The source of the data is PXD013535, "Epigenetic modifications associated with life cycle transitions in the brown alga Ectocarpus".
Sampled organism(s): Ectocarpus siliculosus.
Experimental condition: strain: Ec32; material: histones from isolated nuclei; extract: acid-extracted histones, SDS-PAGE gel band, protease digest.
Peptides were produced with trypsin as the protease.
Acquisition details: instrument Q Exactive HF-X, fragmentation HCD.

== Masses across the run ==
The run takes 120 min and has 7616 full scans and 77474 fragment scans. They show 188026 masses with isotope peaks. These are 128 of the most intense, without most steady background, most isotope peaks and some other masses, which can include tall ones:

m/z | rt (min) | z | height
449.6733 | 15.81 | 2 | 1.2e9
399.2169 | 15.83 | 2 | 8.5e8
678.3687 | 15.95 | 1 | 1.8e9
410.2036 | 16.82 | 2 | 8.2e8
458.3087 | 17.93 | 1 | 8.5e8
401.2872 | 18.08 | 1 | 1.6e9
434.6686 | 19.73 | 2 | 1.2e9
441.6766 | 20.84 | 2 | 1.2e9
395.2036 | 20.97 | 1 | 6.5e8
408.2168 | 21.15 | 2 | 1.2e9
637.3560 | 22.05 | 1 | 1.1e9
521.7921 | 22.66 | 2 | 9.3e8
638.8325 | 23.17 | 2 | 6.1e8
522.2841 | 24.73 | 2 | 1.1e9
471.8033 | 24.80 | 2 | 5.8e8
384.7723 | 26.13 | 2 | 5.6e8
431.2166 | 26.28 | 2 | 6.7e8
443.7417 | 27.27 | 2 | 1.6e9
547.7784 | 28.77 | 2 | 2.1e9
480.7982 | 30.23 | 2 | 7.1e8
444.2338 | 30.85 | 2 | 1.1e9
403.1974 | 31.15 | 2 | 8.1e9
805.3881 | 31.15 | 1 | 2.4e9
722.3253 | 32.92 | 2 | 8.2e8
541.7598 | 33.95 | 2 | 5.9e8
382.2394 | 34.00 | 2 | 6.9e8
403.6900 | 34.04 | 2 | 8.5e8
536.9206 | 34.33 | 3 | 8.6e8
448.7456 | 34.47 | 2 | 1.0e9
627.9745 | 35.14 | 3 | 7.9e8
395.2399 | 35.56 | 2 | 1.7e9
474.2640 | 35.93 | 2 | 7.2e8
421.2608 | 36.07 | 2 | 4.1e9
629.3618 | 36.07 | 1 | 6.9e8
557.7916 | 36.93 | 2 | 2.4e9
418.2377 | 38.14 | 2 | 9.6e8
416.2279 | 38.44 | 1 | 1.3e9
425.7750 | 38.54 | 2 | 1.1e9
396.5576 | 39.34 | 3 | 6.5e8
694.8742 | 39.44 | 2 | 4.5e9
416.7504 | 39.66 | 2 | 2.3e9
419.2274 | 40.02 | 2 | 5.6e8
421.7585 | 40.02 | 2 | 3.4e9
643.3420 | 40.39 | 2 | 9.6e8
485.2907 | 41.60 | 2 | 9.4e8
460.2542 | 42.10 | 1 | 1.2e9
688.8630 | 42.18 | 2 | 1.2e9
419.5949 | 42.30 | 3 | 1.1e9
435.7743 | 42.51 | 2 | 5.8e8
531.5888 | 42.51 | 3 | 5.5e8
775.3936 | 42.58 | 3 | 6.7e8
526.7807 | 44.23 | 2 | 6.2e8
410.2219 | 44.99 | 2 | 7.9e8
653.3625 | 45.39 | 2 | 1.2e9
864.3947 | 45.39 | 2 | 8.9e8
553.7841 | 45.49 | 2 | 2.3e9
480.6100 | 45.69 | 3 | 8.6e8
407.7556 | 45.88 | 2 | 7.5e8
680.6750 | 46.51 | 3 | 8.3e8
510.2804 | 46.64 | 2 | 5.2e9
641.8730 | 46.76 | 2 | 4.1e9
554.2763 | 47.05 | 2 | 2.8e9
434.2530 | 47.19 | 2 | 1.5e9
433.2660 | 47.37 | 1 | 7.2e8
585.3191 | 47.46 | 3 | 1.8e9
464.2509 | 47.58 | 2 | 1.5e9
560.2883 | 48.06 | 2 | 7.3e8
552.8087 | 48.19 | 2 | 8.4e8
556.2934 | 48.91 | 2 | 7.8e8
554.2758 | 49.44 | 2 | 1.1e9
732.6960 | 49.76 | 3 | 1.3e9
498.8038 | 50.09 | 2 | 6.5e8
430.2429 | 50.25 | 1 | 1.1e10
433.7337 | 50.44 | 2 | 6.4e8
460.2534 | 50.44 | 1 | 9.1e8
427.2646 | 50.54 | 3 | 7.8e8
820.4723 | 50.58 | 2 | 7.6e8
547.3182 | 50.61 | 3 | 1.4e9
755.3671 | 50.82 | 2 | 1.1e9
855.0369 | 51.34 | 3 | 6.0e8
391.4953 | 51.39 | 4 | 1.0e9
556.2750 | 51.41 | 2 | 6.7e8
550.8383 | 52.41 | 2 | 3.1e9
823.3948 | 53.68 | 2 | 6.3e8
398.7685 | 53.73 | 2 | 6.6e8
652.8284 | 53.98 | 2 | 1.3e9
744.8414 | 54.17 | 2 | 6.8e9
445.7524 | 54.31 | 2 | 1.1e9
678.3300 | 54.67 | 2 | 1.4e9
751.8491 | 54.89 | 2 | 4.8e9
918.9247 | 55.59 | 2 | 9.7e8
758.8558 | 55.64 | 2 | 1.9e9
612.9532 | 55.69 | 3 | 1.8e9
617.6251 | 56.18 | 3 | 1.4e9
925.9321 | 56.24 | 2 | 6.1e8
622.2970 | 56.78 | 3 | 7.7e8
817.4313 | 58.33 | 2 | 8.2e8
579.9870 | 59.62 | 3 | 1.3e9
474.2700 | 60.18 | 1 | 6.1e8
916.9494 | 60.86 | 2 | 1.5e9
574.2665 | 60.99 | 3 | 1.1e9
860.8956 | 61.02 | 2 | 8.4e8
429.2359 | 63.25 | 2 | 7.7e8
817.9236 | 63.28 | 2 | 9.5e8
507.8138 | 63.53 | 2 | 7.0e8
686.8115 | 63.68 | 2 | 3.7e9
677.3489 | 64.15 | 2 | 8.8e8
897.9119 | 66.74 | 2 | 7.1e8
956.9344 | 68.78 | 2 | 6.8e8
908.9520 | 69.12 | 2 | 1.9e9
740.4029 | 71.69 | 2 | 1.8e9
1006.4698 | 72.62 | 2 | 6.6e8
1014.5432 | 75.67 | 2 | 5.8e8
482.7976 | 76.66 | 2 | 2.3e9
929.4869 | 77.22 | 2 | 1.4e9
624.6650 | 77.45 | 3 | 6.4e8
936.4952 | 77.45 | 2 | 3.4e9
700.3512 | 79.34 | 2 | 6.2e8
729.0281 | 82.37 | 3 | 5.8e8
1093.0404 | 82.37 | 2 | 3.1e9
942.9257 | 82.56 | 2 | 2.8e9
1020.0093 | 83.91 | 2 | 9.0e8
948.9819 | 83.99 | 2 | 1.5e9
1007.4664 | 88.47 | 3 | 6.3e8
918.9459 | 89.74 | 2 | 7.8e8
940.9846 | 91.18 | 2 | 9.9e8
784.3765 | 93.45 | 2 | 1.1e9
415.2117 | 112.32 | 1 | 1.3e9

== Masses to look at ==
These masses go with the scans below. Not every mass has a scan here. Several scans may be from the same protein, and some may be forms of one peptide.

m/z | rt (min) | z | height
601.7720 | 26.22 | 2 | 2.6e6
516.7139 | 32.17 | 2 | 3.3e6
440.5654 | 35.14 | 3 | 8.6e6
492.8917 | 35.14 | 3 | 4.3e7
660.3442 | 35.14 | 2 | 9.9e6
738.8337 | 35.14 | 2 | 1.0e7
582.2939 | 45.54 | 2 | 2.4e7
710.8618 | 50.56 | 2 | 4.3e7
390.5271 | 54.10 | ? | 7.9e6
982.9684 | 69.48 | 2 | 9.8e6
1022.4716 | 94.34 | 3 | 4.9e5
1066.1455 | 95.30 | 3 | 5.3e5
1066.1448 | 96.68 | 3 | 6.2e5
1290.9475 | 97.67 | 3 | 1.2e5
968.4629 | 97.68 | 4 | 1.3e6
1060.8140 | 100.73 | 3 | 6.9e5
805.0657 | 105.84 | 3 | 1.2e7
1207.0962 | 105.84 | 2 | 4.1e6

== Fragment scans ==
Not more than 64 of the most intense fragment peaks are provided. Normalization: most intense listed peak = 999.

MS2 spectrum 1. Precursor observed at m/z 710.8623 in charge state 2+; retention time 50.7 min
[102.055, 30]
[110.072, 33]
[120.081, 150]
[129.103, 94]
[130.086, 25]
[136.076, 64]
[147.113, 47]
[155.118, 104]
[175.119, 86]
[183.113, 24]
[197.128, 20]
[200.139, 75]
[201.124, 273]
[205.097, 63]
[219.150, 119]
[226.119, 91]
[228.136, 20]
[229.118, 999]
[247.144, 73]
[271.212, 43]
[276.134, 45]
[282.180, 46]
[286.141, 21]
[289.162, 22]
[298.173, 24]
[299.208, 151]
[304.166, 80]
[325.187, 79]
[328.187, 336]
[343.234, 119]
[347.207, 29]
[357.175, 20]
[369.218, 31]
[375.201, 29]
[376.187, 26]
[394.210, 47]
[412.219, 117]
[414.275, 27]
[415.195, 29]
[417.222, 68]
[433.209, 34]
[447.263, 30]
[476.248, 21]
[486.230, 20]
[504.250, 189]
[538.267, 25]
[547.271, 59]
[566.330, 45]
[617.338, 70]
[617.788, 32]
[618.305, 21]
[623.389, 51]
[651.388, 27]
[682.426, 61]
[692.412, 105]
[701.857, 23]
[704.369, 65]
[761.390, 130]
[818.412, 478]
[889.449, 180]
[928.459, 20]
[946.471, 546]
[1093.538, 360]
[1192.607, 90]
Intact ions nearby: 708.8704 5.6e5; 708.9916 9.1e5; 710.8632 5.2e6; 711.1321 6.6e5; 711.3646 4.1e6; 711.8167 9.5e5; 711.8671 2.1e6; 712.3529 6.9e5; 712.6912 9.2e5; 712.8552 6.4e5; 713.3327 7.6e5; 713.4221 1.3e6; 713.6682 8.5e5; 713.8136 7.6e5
Proposed peptide: VEVFGAGGSISGANR, probability 0.99
Source protein: Inositol 2-dehydrogenase (Esi_0249_0030, D7FTB5)
Interpreted peaks: 229.118 -> b2; 946.471 -> y11; 818.412 -> y9; 1093.538 -> y12; 328.187 -> b3; 201.124 -> a2; 504.250 -> y5; 889.449 -> y10; 120.081 -> immonium F; 761.390 -> y8; 219.150 -> int VF-CO; 1192.607 -> y13; 175.119 -> y1; 304.166 -> int VFG; 247.144 -> int VF; 617.338 -> y6; 417.222 -> y4; 704.369 -> y7; 205.097 -> int FG; 547.271 -> y12^2; 276.134 -> int FGA; 433.209 -> int EVFG; 102.055 -> immonium E; 375.201 -> int VFGA; 376.187 -> int EVF; 538.267 -> y12-H2O^2; 701.857 -> precursor-H2O^2; 289.162 -> y2; 928.459 -> y11-H2O

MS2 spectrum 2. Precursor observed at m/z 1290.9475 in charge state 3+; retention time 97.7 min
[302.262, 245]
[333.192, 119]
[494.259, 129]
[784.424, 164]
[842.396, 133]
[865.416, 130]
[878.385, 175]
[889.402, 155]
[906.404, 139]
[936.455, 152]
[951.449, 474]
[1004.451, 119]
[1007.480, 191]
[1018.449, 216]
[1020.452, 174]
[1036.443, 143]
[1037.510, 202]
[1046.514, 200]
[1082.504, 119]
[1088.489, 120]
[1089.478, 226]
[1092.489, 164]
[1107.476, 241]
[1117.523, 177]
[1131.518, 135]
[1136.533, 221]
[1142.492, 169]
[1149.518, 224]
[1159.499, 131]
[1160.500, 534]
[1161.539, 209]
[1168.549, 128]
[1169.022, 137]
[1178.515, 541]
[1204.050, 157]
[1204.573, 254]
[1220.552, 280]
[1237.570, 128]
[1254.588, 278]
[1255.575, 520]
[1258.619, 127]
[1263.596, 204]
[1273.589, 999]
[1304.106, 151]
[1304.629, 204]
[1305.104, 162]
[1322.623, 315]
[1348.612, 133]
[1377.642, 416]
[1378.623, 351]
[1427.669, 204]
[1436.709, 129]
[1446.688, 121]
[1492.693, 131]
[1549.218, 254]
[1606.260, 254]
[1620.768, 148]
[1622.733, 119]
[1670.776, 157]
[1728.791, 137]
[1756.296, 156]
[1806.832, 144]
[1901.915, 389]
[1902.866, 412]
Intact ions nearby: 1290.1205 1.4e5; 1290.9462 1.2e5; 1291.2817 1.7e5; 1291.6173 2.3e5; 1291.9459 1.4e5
Proposed peptide: FLVGDEIDEVFVTATAFDPEAKEADDFDTANTHLK, probability 0.90
Source protein: Inositol 2-dehydrogenase (Esi_0249_0030, D7FTB5)
Interpreted peaks: 951.449 -> y17^2; 1377.642 -> y25^2; 1901.915 -> y17; 1254.588 -> y23^2; 1549.218 -> y28^2; 1161.539 -> y10; 1046.514 -> y9; 1117.523 -> b10; 784.424 -> y7; 1204.050 -> y22^2; 1756.296 -> y32^2; 1304.106 -> y24^2; 1728.791 -> b32-H2O^2; 1168.549 -> y21^2; 1446.688 -> b13-H2O; 1082.504 -> y19^2; 333.192 -> y6-H2O^2

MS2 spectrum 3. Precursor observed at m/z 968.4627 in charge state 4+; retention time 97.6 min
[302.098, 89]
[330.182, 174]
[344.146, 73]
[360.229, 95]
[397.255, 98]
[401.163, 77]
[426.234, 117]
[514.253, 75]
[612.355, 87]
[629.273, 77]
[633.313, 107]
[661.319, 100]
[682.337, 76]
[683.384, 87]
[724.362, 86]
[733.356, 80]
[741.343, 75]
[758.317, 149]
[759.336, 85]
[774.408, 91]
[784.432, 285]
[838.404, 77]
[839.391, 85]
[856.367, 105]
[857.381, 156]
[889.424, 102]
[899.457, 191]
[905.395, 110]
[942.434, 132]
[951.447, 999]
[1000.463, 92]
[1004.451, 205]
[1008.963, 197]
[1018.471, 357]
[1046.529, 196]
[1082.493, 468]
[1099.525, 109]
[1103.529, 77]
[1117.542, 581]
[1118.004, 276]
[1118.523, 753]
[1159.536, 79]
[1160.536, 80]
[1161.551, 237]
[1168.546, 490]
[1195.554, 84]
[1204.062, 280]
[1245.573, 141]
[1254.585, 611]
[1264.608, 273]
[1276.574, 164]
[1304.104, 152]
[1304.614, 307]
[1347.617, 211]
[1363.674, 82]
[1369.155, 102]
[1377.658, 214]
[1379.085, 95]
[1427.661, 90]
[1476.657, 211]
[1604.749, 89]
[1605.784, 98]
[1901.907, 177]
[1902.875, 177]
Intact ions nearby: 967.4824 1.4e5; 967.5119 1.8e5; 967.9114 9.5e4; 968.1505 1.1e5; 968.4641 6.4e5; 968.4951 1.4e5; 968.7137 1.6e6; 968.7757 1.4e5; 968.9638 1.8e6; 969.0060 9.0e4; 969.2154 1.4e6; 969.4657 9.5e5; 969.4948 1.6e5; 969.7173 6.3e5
The same neutral mass as scan 2, at another charge and at about the same time. Recurring here: that scan's y17, y17^2, y19^2, y21^2, y22^2, y23^2, y24^2 and y25^2.
Proposed peptide: FLVGDEIDEVFVTATAFDPEAKEADDFDTANTHLK, probability 0.99
Source protein: Inositol 2-dehydrogenase (Esi_0249_0030, D7FTB5)
Interpreted peaks: 951.447 -> y17^2; 1254.585 -> y23^2; 1117.542 -> b10; 1168.546 -> y21^2; 1082.493 -> y19^2; 1018.471 -> b9; 1304.614 -> y24^2+i; 784.432 -> y7; 1204.062 -> y22^2; 1118.004 -> y20^2; 1264.608 -> b11; 1161.551 -> y10; 1377.658 -> y25^2; 1476.657 -> y13; 1347.617 -> y12; 1008.963 -> y18^2; 1046.529 -> y9; 899.457 -> y8; 1901.907 -> y17; 1276.574 -> y11; 1304.104 -> y24^2; 1245.573 -> y23-H2O^2; 942.434 -> y17-H2O^2; 426.234 -> int PEAK; 1099.525 -> b10-H2O; 1369.155 -> y25-NH3^2; 889.424 -> b8; 661.319 -> b6; 1605.784 -> y29^2; 397.255 -> y3; 360.229 -> b3; 1000.463 -> b9-H2O; 774.408 -> b7; 1604.749 -> y14; 302.098 -> int GDE; 683.384 -> y6; 612.355 -> y5; 1195.554 -> y22-NH3^2; 1363.674 -> b12; 1159.536 -> y21-H2O^2; 401.163 -> int VGDE; 838.404 -> y15^2; 344.146 -> int DEV

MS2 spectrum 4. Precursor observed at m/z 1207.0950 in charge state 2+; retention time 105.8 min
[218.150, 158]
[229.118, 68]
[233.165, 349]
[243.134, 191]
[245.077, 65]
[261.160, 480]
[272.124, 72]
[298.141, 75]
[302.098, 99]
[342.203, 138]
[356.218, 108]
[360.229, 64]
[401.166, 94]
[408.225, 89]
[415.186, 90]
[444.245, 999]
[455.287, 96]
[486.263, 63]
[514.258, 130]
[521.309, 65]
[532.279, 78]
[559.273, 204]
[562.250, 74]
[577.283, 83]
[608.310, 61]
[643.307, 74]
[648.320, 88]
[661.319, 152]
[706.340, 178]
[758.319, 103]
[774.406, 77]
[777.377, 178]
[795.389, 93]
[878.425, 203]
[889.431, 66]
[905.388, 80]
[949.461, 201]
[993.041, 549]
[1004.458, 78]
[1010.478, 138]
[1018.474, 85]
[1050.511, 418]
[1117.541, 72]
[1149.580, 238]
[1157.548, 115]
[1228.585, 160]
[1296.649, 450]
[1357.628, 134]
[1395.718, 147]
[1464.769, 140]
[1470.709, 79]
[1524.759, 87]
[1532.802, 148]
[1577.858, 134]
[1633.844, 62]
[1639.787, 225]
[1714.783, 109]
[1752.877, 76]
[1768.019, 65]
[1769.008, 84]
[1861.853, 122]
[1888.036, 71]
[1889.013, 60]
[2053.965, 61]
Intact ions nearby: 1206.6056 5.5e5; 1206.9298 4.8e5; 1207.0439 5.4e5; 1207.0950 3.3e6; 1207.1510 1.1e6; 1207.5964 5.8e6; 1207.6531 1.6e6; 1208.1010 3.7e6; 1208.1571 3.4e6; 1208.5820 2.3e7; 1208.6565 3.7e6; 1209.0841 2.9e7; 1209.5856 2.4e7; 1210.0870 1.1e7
Against scan 3, the neutral mass is about 1457.65 Da lighter. Shared peaks include scan 3's b3, b6, b7, b8, b9 and b10.
Proposed peptide: FLVGDEIDEVFVTATAFDPEAK, probability 0.99
Source protein: Inositol 2-dehydrogenase (Esi_0249_0030, D7FTB5)
Interpreted peaks: 444.245 -> y4; 261.160 -> b2; 1296.649 -> y12; 1050.511 -> y10; 233.165 -> a2; 1149.580 -> y11; 1639.787 -> y15; 559.273 -> y5; 878.425 -> y8; 949.461 -> y9; 243.134 -> int EI; 706.340 -> y6; 777.377 -> y7; 218.150 -> y2; 661.319 -> b6; 1395.718 -> y13; 302.098 -> int GDE; 401.166 -> int VGDE; 415.186 -> int GDEI; 1524.759 -> y14; 1018.474 -> b9; 532.279 -> b5; 774.406 -> b7; 1752.877 -> y16; 298.141 -> int PEA; 643.307 -> b6-H2O; 272.124 -> int VGD; 1117.541 -> b10; 229.118 -> int ID; 889.431 -> b8; 245.077 -> int DE; 360.229 -> b3; 2053.965 -> y19

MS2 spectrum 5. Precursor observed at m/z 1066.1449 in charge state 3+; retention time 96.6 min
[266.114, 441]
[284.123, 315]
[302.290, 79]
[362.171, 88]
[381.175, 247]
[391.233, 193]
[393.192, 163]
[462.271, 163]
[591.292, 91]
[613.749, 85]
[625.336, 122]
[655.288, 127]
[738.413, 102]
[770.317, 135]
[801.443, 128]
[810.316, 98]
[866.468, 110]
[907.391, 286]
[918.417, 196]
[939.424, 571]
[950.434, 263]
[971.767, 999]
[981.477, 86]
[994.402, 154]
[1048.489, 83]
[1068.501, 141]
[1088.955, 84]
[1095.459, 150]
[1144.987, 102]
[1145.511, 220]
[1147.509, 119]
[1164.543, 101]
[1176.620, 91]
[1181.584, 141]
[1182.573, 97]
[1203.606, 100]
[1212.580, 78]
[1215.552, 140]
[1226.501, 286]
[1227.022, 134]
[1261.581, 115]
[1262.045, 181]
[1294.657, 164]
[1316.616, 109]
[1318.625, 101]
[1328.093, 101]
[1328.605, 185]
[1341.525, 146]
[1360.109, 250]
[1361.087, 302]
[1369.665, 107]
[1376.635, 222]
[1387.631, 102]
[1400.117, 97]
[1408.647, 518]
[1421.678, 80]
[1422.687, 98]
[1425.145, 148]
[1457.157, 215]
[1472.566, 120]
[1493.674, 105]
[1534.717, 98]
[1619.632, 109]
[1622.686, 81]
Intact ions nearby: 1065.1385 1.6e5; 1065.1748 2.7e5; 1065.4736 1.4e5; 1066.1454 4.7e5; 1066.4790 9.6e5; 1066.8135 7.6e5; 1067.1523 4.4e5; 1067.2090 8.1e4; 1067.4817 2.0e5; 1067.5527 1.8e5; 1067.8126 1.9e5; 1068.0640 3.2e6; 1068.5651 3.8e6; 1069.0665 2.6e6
Proposed peptide: DPAPPPVAYLQNSGGIFMDMTSHDFDM(ox)AR, probability 0.99
Source protein: Inositol 2-dehydrogenase (Esi_0249_0030, D7FTB5)
Interpreted peaks: 1408.647 -> y25^2; 266.114 -> b3-H2O; 284.123 -> b3; 907.391 -> y7; 1226.501 -> y10; 1360.109 -> y24^2; 381.175 -> b4; 1376.635 -> y25-CH4SO^2; 1457.157 -> y26^2; 391.233 -> int PPPV; 1262.045 -> y22^2; 393.192 -> y3; 462.271 -> int PPPVA; 994.402 -> y8; 1095.459 -> y9; 1341.525 -> y11; 770.317 -> y6; 655.288 -> y5; 625.336 -> int PPPVAY; 1472.566 -> y12; 1619.632 -> y13; 1144.987 -> y20^2; 810.316 -> y13^2; 1400.117 -> y25-NH3^2; 591.292 -> y5-CH4SO; 613.749 -> y10^2

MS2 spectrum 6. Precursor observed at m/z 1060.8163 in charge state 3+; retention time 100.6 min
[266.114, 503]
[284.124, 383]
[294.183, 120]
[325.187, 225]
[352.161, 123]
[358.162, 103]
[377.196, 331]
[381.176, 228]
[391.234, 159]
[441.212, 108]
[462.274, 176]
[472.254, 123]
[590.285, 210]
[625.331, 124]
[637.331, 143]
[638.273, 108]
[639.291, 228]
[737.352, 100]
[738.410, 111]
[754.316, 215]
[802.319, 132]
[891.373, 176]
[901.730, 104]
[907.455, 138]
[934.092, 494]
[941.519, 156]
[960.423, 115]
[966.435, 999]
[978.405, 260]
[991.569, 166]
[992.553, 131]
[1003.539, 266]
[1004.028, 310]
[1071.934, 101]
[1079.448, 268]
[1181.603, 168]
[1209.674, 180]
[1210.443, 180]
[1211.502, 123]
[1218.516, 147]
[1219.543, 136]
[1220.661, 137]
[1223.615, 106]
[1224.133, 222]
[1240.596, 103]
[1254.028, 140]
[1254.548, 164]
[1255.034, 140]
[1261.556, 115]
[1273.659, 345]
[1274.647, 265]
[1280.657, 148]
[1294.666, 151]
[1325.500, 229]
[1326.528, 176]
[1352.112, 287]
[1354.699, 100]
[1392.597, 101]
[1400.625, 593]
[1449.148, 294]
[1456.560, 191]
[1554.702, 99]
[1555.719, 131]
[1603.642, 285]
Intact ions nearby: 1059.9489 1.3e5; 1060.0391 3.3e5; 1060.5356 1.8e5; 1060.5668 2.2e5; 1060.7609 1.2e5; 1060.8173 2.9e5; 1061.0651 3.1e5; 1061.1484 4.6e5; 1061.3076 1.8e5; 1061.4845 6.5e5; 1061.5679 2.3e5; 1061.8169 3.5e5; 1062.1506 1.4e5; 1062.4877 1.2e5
Compared with scan 5, this peptide measures about 15.99 Da lighter. Recurring here: that scan's b3 and b4. Moved by the same mass: scan 5's y3 to 377.196, y5 to 639.291, y6 to 754.316, y8 to 978.405, y12 to 1456.560.
Proposed peptide: DPAPPPVAYLQNSGGIFMDMTSHDFDMAR, probability 0.99
Source protein: Inositol 2-dehydrogenase (Esi_0249_0030, D7FTB5)
Interpreted peaks: 966.435 -> y26^3; 1400.625 -> y25^2; 266.114 -> b3-H2O; 284.124 -> b3; 377.196 -> y3; 1449.148 -> y26^2; 1352.112 -> y24^2; 1603.642 -> y13; 1079.448 -> y9; 978.405 -> y8; 381.176 -> b4; 639.291 -> y5; 754.316 -> y6; 1456.560 -> y12; 891.373 -> y7; 391.234 -> int PPPV; 1218.516 -> y21^2; 1254.028 -> y22^2; 802.319 -> y13^2; 625.331 -> int PPPVAY; 294.183 -> int PPV; 1071.934 -> y19-NH3^2

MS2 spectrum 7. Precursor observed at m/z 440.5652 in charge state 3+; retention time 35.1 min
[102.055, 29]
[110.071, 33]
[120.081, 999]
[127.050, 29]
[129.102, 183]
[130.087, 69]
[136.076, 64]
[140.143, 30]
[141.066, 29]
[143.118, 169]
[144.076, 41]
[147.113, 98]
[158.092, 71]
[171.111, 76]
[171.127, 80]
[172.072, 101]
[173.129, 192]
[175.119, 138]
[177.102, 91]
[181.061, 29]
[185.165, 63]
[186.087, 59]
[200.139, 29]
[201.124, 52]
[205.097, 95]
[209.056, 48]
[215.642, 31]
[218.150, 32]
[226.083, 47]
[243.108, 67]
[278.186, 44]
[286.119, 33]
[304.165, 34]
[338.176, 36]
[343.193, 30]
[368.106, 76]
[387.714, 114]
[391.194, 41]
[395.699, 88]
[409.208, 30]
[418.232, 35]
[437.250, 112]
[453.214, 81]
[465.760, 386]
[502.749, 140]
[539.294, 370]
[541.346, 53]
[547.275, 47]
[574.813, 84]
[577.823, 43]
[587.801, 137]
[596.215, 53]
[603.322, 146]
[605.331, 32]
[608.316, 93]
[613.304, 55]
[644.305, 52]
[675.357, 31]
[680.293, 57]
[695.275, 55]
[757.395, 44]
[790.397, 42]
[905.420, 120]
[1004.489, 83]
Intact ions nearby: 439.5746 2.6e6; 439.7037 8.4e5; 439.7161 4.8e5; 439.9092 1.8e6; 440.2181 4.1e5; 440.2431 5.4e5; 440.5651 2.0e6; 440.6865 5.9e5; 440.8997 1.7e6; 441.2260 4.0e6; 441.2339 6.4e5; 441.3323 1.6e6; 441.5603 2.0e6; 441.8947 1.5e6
Proposed peptide: NGAFGVIENSRR, probability 0.99
Source protein: Inositol 2-dehydrogenase (Esi_0249_0030, D7FTB5)
Interpreted peaks: 120.081 -> immonium F; 465.760 -> y8^2; 539.294 -> y9^2; 603.322 -> y11^2; 175.119 -> y1; 387.714 -> y6^2; 437.250 -> y7^2; 172.072 -> b2; 574.813 -> y10^2; 158.092 -> y1-NH3; 243.108 -> b3; 644.305 -> y5-NH3; 226.083 -> b3-NH3; 757.395 -> y6-NH3; 144.076 -> a2; 304.165 -> int FGV; 102.055 -> immonium E
Probable second peptide in the scan: FGIVDDKEEAAK (3+, m/z 441.23): 147.113 -> y1; 205.097 -> b2; 218.150 -> y2; 418.232 -> y4; 547.275 -> y5; 790.397 -> y7; 905.420 -> y8; 1004.489 -> y9

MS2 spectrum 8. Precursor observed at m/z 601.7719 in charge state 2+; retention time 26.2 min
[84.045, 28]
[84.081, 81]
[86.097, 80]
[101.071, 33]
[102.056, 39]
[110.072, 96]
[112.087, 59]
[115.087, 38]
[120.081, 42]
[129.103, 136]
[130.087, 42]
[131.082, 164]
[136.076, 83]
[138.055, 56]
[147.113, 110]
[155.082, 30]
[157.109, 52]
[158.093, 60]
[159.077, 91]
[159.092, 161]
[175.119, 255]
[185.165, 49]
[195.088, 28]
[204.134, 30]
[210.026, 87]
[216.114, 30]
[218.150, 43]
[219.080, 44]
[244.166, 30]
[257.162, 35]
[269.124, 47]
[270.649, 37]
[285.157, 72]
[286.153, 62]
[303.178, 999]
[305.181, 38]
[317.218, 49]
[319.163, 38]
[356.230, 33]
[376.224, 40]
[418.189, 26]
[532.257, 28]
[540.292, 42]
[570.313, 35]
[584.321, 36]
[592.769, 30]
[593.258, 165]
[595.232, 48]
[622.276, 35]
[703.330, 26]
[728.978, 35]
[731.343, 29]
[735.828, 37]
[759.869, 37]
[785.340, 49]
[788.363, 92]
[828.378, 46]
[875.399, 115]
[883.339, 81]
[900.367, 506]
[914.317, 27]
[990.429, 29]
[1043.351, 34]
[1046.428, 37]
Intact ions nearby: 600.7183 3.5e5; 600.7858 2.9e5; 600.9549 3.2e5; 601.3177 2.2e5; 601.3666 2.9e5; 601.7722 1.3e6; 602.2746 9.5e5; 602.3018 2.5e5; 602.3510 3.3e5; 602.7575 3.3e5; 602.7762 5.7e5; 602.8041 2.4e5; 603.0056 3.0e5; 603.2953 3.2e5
Proposed peptide: RC(pam)SFGYDQR, probability 0.75
Source protein: Inositol 2-dehydrogenase (Esi_0249_0030, D7FTB5), if the peptide is right
Interpreted peaks: 303.178 -> y2; 900.367 -> b7; 175.119 -> y1; 593.258 -> precursor-NH3^2; 136.076 -> immonium Y; 883.339 -> b7-NH3; 286.153 -> y2-NH3; 158.093 -> y1-NH3; 112.087 -> immonium R-NH3; 157.109 -> y1-H2O; 785.340 -> b6; 120.081 -> immonium F; 1046.428 -> y8; 622.276 -> b5; 101.071 -> immonium Q; 592.769 -> precursor-H2O^2; 84.045 -> immonium Q-NH3; 418.189 -> b3

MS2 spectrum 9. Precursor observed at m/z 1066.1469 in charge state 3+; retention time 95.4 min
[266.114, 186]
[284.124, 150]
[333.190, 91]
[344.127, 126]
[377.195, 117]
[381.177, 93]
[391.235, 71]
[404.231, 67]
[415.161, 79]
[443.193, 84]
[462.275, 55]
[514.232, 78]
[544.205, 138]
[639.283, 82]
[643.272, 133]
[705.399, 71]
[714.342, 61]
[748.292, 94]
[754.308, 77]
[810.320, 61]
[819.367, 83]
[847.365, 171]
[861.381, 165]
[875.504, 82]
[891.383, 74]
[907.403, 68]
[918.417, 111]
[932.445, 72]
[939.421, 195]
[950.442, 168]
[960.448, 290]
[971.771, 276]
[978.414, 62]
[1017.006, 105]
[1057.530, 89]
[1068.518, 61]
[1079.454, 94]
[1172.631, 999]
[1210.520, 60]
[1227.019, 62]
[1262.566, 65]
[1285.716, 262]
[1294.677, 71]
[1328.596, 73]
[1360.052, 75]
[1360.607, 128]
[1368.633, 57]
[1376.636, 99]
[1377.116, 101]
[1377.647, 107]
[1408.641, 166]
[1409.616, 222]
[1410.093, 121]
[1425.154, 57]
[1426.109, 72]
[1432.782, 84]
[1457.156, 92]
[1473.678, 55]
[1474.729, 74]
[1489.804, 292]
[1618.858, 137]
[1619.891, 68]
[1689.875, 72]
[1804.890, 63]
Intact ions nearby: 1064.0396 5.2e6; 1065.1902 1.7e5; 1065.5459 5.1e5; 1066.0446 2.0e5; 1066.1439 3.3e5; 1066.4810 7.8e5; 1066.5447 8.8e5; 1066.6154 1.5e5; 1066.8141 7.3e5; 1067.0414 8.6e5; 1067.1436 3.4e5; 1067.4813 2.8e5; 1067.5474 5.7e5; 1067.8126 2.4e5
Proposed peptide: DPAPPPVAYLQNSGGIFM(ox)DMTSHDFDMAR, probability 0.45 / DPAPPPVAYLQNSGGIFMDM(ox)TSHDFDMAR, probability 0.40
The peaks do not settle the modification site.
Source protein: Inositol 2-dehydrogenase (Esi_0249_0030, D7FTB5)
Interpreted peaks, assuming the first: 971.771 -> y26^3; 266.114 -> b3-H2O; 1408.641 -> y25^2; 284.124 -> b3; 377.195 -> y3; 1376.636 -> y25-CH4SO^2; 1079.454 -> y9; 381.177 -> b4; 1457.156 -> y26^2; 639.283 -> y5; 754.308 -> y6; 891.383 -> y7; 978.414 -> y8; 810.320 -> y13^2; 1210.520 -> y10; 1425.154 -> y26-CH4SO^2
Probable second peptide in the scan: VPMDAEGFLPAEGITSLAWK (2+, m/z 1066.54): 333.190 -> y2; 404.231 -> y3; 443.193 -> b4; 514.232 -> b5; 643.272 -> b6; 847.365 -> b8; 875.504 -> y8; 960.448 -> b9; 1172.631 -> y11; 1285.716 -> y12; 1432.782 -> y13; 1489.804 -> y14; 1618.858 -> y15; 1689.875 -> y16

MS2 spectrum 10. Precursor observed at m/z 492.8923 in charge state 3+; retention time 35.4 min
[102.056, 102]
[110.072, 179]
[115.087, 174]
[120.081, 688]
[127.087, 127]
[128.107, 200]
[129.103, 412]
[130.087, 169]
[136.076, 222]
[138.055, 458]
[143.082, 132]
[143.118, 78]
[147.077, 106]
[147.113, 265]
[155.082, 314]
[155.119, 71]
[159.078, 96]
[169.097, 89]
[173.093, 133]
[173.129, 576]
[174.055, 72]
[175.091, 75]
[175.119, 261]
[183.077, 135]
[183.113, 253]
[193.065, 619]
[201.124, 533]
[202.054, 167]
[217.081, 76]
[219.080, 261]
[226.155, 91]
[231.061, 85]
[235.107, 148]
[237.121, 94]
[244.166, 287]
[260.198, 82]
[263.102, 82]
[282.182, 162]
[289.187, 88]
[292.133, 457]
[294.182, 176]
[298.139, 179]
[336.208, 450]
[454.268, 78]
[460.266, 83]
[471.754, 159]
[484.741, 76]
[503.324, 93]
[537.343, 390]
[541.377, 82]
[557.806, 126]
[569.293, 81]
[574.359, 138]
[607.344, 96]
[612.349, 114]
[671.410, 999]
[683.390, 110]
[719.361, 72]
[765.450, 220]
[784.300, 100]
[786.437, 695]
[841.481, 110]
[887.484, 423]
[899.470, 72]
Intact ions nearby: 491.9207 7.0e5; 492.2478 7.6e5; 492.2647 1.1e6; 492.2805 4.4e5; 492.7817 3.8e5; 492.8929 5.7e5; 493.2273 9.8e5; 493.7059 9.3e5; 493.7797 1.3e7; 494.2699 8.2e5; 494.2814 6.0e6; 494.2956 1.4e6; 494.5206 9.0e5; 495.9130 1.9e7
Relative to scan 3, the neutral mass is about 2394.17 Da lighter. The peaks in common include that scan's y5, y6 and y8.
Proposed peptide: EADDFDTANTHLK, probability 0.90
Source protein: Inositol 2-dehydrogenase (Esi_0249_0030, D7FTB5)
Interpreted peaks: 120.081 -> immonium F; 129.103 -> y1-H2O; 147.113 -> y1; 110.072 -> immonium H; 130.087 -> y1-NH3; 183.077 -> b2-H2O; 173.093 -> a2; 612.349 -> y5; 683.390 -> y6; 102.056 -> a1; 260.198 -> y2; 899.470 -> y8
Probable second peptide in the scan: VTDPATLAAK (2+, m/z 493.78): 201.124 -> b2; 289.187 -> y3; 503.324 -> y5; 574.359 -> y6; 671.410 -> y7; 786.437 -> y8; 887.484 -> y9

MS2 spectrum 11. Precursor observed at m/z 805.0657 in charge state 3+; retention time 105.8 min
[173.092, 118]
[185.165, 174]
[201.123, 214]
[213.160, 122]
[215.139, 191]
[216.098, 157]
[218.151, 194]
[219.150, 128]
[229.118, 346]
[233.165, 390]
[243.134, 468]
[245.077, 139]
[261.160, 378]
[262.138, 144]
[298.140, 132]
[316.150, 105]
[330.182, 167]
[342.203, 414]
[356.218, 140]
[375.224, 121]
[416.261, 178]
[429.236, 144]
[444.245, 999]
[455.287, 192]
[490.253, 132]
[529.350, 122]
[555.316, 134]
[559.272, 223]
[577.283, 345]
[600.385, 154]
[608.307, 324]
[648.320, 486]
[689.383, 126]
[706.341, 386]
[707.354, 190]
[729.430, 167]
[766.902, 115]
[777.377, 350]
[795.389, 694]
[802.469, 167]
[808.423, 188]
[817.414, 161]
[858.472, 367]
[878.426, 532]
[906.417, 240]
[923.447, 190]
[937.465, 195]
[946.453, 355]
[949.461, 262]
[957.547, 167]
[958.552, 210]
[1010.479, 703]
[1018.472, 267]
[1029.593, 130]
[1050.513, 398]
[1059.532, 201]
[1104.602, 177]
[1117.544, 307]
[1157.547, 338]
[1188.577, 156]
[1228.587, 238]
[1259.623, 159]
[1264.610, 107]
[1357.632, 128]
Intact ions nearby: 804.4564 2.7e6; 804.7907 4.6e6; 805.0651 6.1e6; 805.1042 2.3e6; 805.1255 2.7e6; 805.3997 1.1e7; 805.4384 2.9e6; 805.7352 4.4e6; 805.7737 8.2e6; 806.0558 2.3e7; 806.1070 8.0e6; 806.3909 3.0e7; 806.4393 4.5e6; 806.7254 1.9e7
Same neutral mass as scan 4, at another charge and at about the same time. The peaks in common include that scan's y2, y4, y5, y6, y7, y8, y9 and y10.
Proposed peptide: FLVGDEIDEVFVTATAFDPEAK, probability 0.99
Source protein: Inositol 2-dehydrogenase (Esi_0249_0030, D7FTB5)
Interpreted peaks: 444.245 -> y4; 878.426 -> y8; 1050.513 -> y10; 233.165 -> a2; 706.341 -> y6; 261.160 -> b2; 777.377 -> y7; 1117.544 -> b10; 1018.472 -> b9; 949.461 -> y9; 559.272 -> y5; 201.123 -> y2-NH3; 218.151 -> y2; 298.140 -> int PEA; 1264.610 -> b11
Probable second peptide in the scan: LELAQFDELEAFSQFASDLDK (3+, m/z 806.06): 243.134 -> b2; 262.138 -> y2; 356.218 -> b3; 375.224 -> y3; 490.253 -> y4; 555.316 -> b5; 577.283 -> y5; 648.320 -> y6; 795.389 -> y7; 817.414 -> b7; 923.447 -> y8; 946.453 -> b8; 1010.479 -> y9; 1059.532 -> b9; 1157.547 -> y10; 1188.577 -> b10; 1228.587 -> y11; 1259.623 -> b11; 1357.632 -> y12

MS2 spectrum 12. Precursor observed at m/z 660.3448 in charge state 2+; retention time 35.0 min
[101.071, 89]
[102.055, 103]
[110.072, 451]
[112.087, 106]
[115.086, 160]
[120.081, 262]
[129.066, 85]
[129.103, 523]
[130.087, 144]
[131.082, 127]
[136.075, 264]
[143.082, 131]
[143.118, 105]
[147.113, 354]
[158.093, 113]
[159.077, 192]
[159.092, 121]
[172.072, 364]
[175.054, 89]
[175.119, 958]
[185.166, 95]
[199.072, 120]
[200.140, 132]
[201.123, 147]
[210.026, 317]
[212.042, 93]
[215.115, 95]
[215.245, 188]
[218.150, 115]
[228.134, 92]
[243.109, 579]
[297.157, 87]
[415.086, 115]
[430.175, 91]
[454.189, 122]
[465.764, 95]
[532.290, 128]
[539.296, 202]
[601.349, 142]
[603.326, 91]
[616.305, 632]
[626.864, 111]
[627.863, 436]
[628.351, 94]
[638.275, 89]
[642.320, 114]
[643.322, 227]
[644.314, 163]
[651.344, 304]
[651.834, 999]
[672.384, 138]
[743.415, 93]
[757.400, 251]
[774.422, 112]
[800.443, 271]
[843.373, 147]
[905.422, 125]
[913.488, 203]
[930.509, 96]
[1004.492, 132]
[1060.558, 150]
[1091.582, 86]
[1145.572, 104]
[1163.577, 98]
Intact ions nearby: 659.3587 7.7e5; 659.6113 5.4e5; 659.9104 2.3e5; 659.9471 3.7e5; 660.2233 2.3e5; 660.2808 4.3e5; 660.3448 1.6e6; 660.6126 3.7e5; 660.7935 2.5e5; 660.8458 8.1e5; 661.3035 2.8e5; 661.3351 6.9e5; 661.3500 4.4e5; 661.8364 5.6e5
The same neutral mass as scan 7, at another charge and at about the same time. Recurring here: scan 7's b2, b3, y1, y8^2, y9^2 and y11^2.
Proposed peptide: NGAFGVIENSRR, probability 0.99
Source protein: Inositol 2-dehydrogenase (Esi_0249_0030, D7FTB5)
Interpreted peaks: 651.834 -> precursor-NH3^2; 175.119 -> y1; 243.109 -> b3; 172.072 -> b2; 651.344 -> precursor-H2O^2; 120.081 -> immonium F; 757.400 -> y6-NH3; 643.322 -> y5-H2O; 913.488 -> y8-NH3; 539.296 -> y9^2; 644.314 -> y5-NH3; 1060.558 -> y9-NH3; 532.290 -> y4; 642.320 -> b7-NH3; 158.093 -> y1-NH3; 774.422 -> y6; 112.087 -> immonium R-NH3; 1145.572 -> b11; 102.055 -> immonium E; 930.509 -> y8; 215.115 -> a3; 465.764 -> y8^2; 430.175 -> b5-NH3; 603.326 -> y11^2; 101.071 -> int GA-CO; 129.066 -> int GA

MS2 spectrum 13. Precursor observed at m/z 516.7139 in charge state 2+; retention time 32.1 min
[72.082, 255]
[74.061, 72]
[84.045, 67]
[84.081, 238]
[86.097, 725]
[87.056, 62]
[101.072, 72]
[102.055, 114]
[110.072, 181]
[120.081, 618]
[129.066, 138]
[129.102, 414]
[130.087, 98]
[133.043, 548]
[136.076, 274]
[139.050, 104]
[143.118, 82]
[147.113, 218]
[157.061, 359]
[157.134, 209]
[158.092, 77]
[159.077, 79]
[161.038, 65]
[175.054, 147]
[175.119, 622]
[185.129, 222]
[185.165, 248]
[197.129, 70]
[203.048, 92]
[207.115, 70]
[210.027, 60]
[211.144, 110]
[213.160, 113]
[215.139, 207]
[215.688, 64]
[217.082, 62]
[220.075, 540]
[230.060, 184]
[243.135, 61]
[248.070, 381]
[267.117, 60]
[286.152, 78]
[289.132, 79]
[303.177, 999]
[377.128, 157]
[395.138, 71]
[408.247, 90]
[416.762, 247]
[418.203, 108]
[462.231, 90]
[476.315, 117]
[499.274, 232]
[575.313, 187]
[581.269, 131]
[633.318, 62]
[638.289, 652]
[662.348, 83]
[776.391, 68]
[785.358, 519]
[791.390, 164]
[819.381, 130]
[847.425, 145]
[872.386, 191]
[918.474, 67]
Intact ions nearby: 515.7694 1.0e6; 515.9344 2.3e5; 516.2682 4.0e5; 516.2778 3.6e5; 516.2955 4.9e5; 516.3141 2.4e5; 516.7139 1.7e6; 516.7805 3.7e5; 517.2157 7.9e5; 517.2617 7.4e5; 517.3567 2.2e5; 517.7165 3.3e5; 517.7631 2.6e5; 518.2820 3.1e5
Proposed peptide: C(cam)SFGYDQR, probability 0.99
Source protein: Inositol 2-dehydrogenase (Esi_0249_0030, D7FTB5)
Interpreted peaks: 303.177 -> y2; 638.289 -> y5; 175.119 -> y1; 120.081 -> immonium F; 133.043 -> a1; 220.075 -> a2; 785.358 -> y6; 248.070 -> b2; 136.076 -> immonium Y; 872.386 -> y7; 230.060 -> b2-H2O; 377.128 -> b3-H2O; 581.269 -> y4; 418.203 -> y3; 286.152 -> y2-NH3; 158.092 -> y1-NH3; 101.072 -> immonium Q; 395.138 -> b3; 84.045 -> immonium Q-NH3

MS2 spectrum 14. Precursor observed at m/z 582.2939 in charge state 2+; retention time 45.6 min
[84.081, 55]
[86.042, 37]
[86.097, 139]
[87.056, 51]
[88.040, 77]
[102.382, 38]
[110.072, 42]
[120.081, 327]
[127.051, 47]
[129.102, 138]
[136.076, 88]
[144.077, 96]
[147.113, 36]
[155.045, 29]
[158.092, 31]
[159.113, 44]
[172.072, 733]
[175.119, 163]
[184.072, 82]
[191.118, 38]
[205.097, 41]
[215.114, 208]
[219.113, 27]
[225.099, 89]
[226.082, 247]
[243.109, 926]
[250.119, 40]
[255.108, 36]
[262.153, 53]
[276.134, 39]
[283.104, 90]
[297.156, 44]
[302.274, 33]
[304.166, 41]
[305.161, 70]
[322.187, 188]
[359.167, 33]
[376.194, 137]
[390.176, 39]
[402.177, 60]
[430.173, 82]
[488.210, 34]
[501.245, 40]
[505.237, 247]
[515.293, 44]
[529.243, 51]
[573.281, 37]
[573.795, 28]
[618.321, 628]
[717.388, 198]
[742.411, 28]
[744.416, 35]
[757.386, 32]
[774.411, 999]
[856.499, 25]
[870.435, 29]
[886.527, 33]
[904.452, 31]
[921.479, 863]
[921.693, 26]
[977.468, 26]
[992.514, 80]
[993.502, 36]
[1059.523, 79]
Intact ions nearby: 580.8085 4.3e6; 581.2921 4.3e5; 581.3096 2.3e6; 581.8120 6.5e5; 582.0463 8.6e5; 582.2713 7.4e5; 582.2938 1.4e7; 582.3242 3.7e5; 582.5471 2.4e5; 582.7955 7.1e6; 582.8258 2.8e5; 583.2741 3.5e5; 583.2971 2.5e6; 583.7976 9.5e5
Relative to scan 7, this peptide measures about 156.10 Da lighter. The peaks in common include that scan's b2, b3 and y1.
Proposed peptide: NGAFGVIENSR, probability 0.99
Source protein: Inositol 2-dehydrogenase (Esi_0249_0030, D7FTB5)
Interpreted peaks: 774.411 -> y7; 243.109 -> b3; 921.479 -> y8; 172.072 -> b2; 618.321 -> y5; 120.081 -> immonium F; 505.237 -> y4; 226.082 -> b3-NH3; 215.114 -> a3; 717.388 -> y6; 175.119 -> y1; 86.097 -> immonium L/I; 376.194 -> y3; 144.077 -> a2; 225.099 -> b3-H2O; 430.173 -> b5-NH3; 992.514 -> y9; 262.153 -> y2; 87.056 -> a1; 529.243 -> b6-NH3; 304.166 -> int FGV; 205.097 -> int FG; 276.134 -> int GAF; 390.176 -> b4; 191.118 -> int AF-CO; 488.210 -> y4-NH3; 359.167 -> y3-NH3; 757.386 -> y7-NH3; 158.092 -> y1-NH3; 904.452 -> y8-NH3; 155.045 -> b2-NH3; 219.113 -> int AF

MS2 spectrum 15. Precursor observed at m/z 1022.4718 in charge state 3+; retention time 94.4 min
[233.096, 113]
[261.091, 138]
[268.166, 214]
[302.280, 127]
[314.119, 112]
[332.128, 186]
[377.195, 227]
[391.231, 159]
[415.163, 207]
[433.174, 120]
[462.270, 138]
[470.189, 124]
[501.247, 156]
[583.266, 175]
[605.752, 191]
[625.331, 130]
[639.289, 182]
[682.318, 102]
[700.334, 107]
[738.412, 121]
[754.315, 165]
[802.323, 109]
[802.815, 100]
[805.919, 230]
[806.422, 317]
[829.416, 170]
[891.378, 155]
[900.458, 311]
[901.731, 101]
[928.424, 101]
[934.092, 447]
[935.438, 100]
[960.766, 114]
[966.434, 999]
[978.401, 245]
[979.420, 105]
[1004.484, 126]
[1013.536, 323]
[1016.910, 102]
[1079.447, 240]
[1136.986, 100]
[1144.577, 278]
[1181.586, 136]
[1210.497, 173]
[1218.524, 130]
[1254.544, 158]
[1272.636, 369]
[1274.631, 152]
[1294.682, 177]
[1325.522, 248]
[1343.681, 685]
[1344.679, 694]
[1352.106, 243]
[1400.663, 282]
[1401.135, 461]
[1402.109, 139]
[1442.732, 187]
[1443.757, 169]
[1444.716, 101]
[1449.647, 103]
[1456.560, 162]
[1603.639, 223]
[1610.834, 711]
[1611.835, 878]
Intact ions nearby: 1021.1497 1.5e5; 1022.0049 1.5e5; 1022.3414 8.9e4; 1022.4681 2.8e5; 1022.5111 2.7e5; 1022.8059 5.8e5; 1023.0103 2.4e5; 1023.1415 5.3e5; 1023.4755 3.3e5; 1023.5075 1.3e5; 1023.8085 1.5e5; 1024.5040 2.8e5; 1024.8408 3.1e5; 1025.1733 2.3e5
Relative to scan 6, the neutral mass is about 115.03 Da lighter. Recurring here: scan 6's y8, y9, y12, y13, y13^2, y21^2, y24^2 and y26^3.
Proposed peptide: PAPPPVAYLQNSGGIFMDMTSHDFDMAR, probability 0.90
Source protein: Inositol 2-dehydrogenase (Esi_0249_0030, D7FTB5)
Interpreted peaks: 966.434 -> y26^3; 934.092 -> y25^3; 1325.522 -> y11; 978.401 -> y8; 1352.106 -> y24^2; 1079.447 -> y9; 377.195 -> y3; 1603.639 -> y13; 268.166 -> int PVA; 605.752 -> y10^2; 639.289 -> y5; 1210.497 -> y10; 754.315 -> y6; 1456.560 -> y12; 391.231 -> int PPPV; 891.378 -> y7; 1274.631 -> b13-H2O; 1402.109 -> b26-NH3^2; 462.270 -> int PPPVA; 1218.524 -> y21^2; 625.331 -> int PPPVAY; 802.323 -> y13^2; 1136.986 -> y20^2

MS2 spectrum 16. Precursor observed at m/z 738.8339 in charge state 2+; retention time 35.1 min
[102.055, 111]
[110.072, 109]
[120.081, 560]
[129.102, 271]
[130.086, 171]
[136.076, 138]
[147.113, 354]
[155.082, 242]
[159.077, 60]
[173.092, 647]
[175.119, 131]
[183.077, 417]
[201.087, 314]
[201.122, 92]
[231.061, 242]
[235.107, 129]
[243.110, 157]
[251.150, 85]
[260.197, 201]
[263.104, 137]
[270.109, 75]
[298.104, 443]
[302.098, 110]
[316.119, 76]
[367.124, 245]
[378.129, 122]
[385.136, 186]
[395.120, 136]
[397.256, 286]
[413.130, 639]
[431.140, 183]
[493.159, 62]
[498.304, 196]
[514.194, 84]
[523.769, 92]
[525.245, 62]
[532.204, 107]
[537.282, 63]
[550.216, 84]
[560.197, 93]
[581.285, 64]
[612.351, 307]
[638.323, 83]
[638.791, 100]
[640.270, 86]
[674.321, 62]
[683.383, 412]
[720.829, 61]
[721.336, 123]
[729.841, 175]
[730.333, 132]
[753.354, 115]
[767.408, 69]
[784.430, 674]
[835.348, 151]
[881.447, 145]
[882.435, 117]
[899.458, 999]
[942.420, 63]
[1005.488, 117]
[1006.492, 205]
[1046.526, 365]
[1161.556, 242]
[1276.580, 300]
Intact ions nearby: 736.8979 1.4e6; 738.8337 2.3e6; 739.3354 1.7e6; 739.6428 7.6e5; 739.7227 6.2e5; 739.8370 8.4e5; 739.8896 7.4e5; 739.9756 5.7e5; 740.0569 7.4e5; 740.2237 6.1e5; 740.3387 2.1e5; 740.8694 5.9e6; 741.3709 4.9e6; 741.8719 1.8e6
Same neutral mass as scan 10, in a different charge state and at about the same time. Recurring here: that scan's y1, y2, y5, y6 and y8.
Proposed peptide: EADDFDTANTHLK, probability 0.99
Source protein: Inositol 2-dehydrogenase (Esi_0249_0030, D7FTB5)
Interpreted peaks: 899.458 -> y8; 784.430 -> y7; 173.092 -> a2; 413.130 -> b4-H2O; 120.081 -> immonium F; 298.104 -> b3-H2O; 183.077 -> b2-H2O; 683.383 -> y6; 1046.526 -> y9; 147.113 -> y1; 201.087 -> b2; 612.351 -> y5; 1276.580 -> y11; 397.256 -> y3; 129.102 -> y1-H2O; 1161.556 -> y10; 231.061 -> int DD; 260.197 -> y2; 498.304 -> y4; 431.140 -> b4; 130.086 -> y1-NH3; 881.447 -> y8-H2O; 263.104 -> int DF; 235.107 -> int DF-CO; 378.129 -> int DDF; 882.435 -> y8-NH3; 102.055 -> a1; 302.098 -> int ADD; 110.072 -> immonium H; 638.791 -> y11^2; 560.197 -> b5-H2O; 523.769 -> y9^2; 251.150 -> int HL; 767.408 -> y7-NH3; 581.285 -> y10^2; 493.159 -> int DDFD

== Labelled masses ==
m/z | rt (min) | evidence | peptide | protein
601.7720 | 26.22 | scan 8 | RC(pam)SFGYDQR (uncertain) | Inositol 2-dehydrogenase (D7FTB5), if the peptide is right
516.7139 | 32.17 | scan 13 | C(cam)SFGYDQR | Inositol 2-dehydrogenase (D7FTB5)
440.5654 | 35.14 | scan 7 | NGAFGVIENSRR | Inositol 2-dehydrogenase (D7FTB5)
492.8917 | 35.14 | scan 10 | EADDFDTANTHLK | Inositol 2-dehydrogenase (D7FTB5)
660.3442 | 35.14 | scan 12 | NGAFGVIENSRR | Inositol 2-dehydrogenase (D7FTB5)
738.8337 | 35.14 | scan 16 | EADDFDTANTHLK | Inositol 2-dehydrogenase (D7FTB5)
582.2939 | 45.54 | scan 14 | NGAFGVIENSR | Inositol 2-dehydrogenase (D7FTB5)
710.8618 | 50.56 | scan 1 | VEVFGAGGSISGANR | Inositol 2-dehydrogenase (D7FTB5)
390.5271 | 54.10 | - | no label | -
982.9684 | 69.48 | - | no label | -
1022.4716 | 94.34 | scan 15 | PAPPPVAYLQNSGGIFMDMTSHDFDMAR | Inositol 2-dehydrogenase (D7FTB5)
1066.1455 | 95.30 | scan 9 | DPAPPPVAYLQNSGGIFM(ox)DMTSHDFDMAR (site uncertain) | Inositol 2-dehydrogenase (D7FTB5)
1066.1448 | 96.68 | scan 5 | DPAPPPVAYLQNSGGIFMDMTSHDFDM(ox)AR | Inositol 2-dehydrogenase (D7FTB5)
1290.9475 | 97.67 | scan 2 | FLVGDEIDEVFVTATAFDPEAKEADDFDTANTHLK | Inositol 2-dehydrogenase (D7FTB5)
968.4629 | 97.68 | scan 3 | FLVGDEIDEVFVTATAFDPEAKEADDFDTANTHLK | Inositol 2-dehydrogenase (D7FTB5)
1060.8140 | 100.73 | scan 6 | DPAPPPVAYLQNSGGIFMDMTSHDFDMAR | Inositol 2-dehydrogenase (D7FTB5)
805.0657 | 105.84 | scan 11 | FLVGDEIDEVFVTATAFDPEAK | Inositol 2-dehydrogenase (D7FTB5)
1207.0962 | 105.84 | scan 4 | FLVGDEIDEVFVTATAFDPEAK | Inositol 2-dehydrogenase (D7FTB5)

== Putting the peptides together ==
- Scans 1, 2, 3, 4, 5, 6, 7, 9, 10, 11, 12, 13, 14, 15 and 16: 9 peptides of Inositol 2-dehydrogenase (Esi_0249_0030, D7FTB5). These scans cover residues 204-267 and 270-304 of its 391 residues. Scan 8 may belong here too.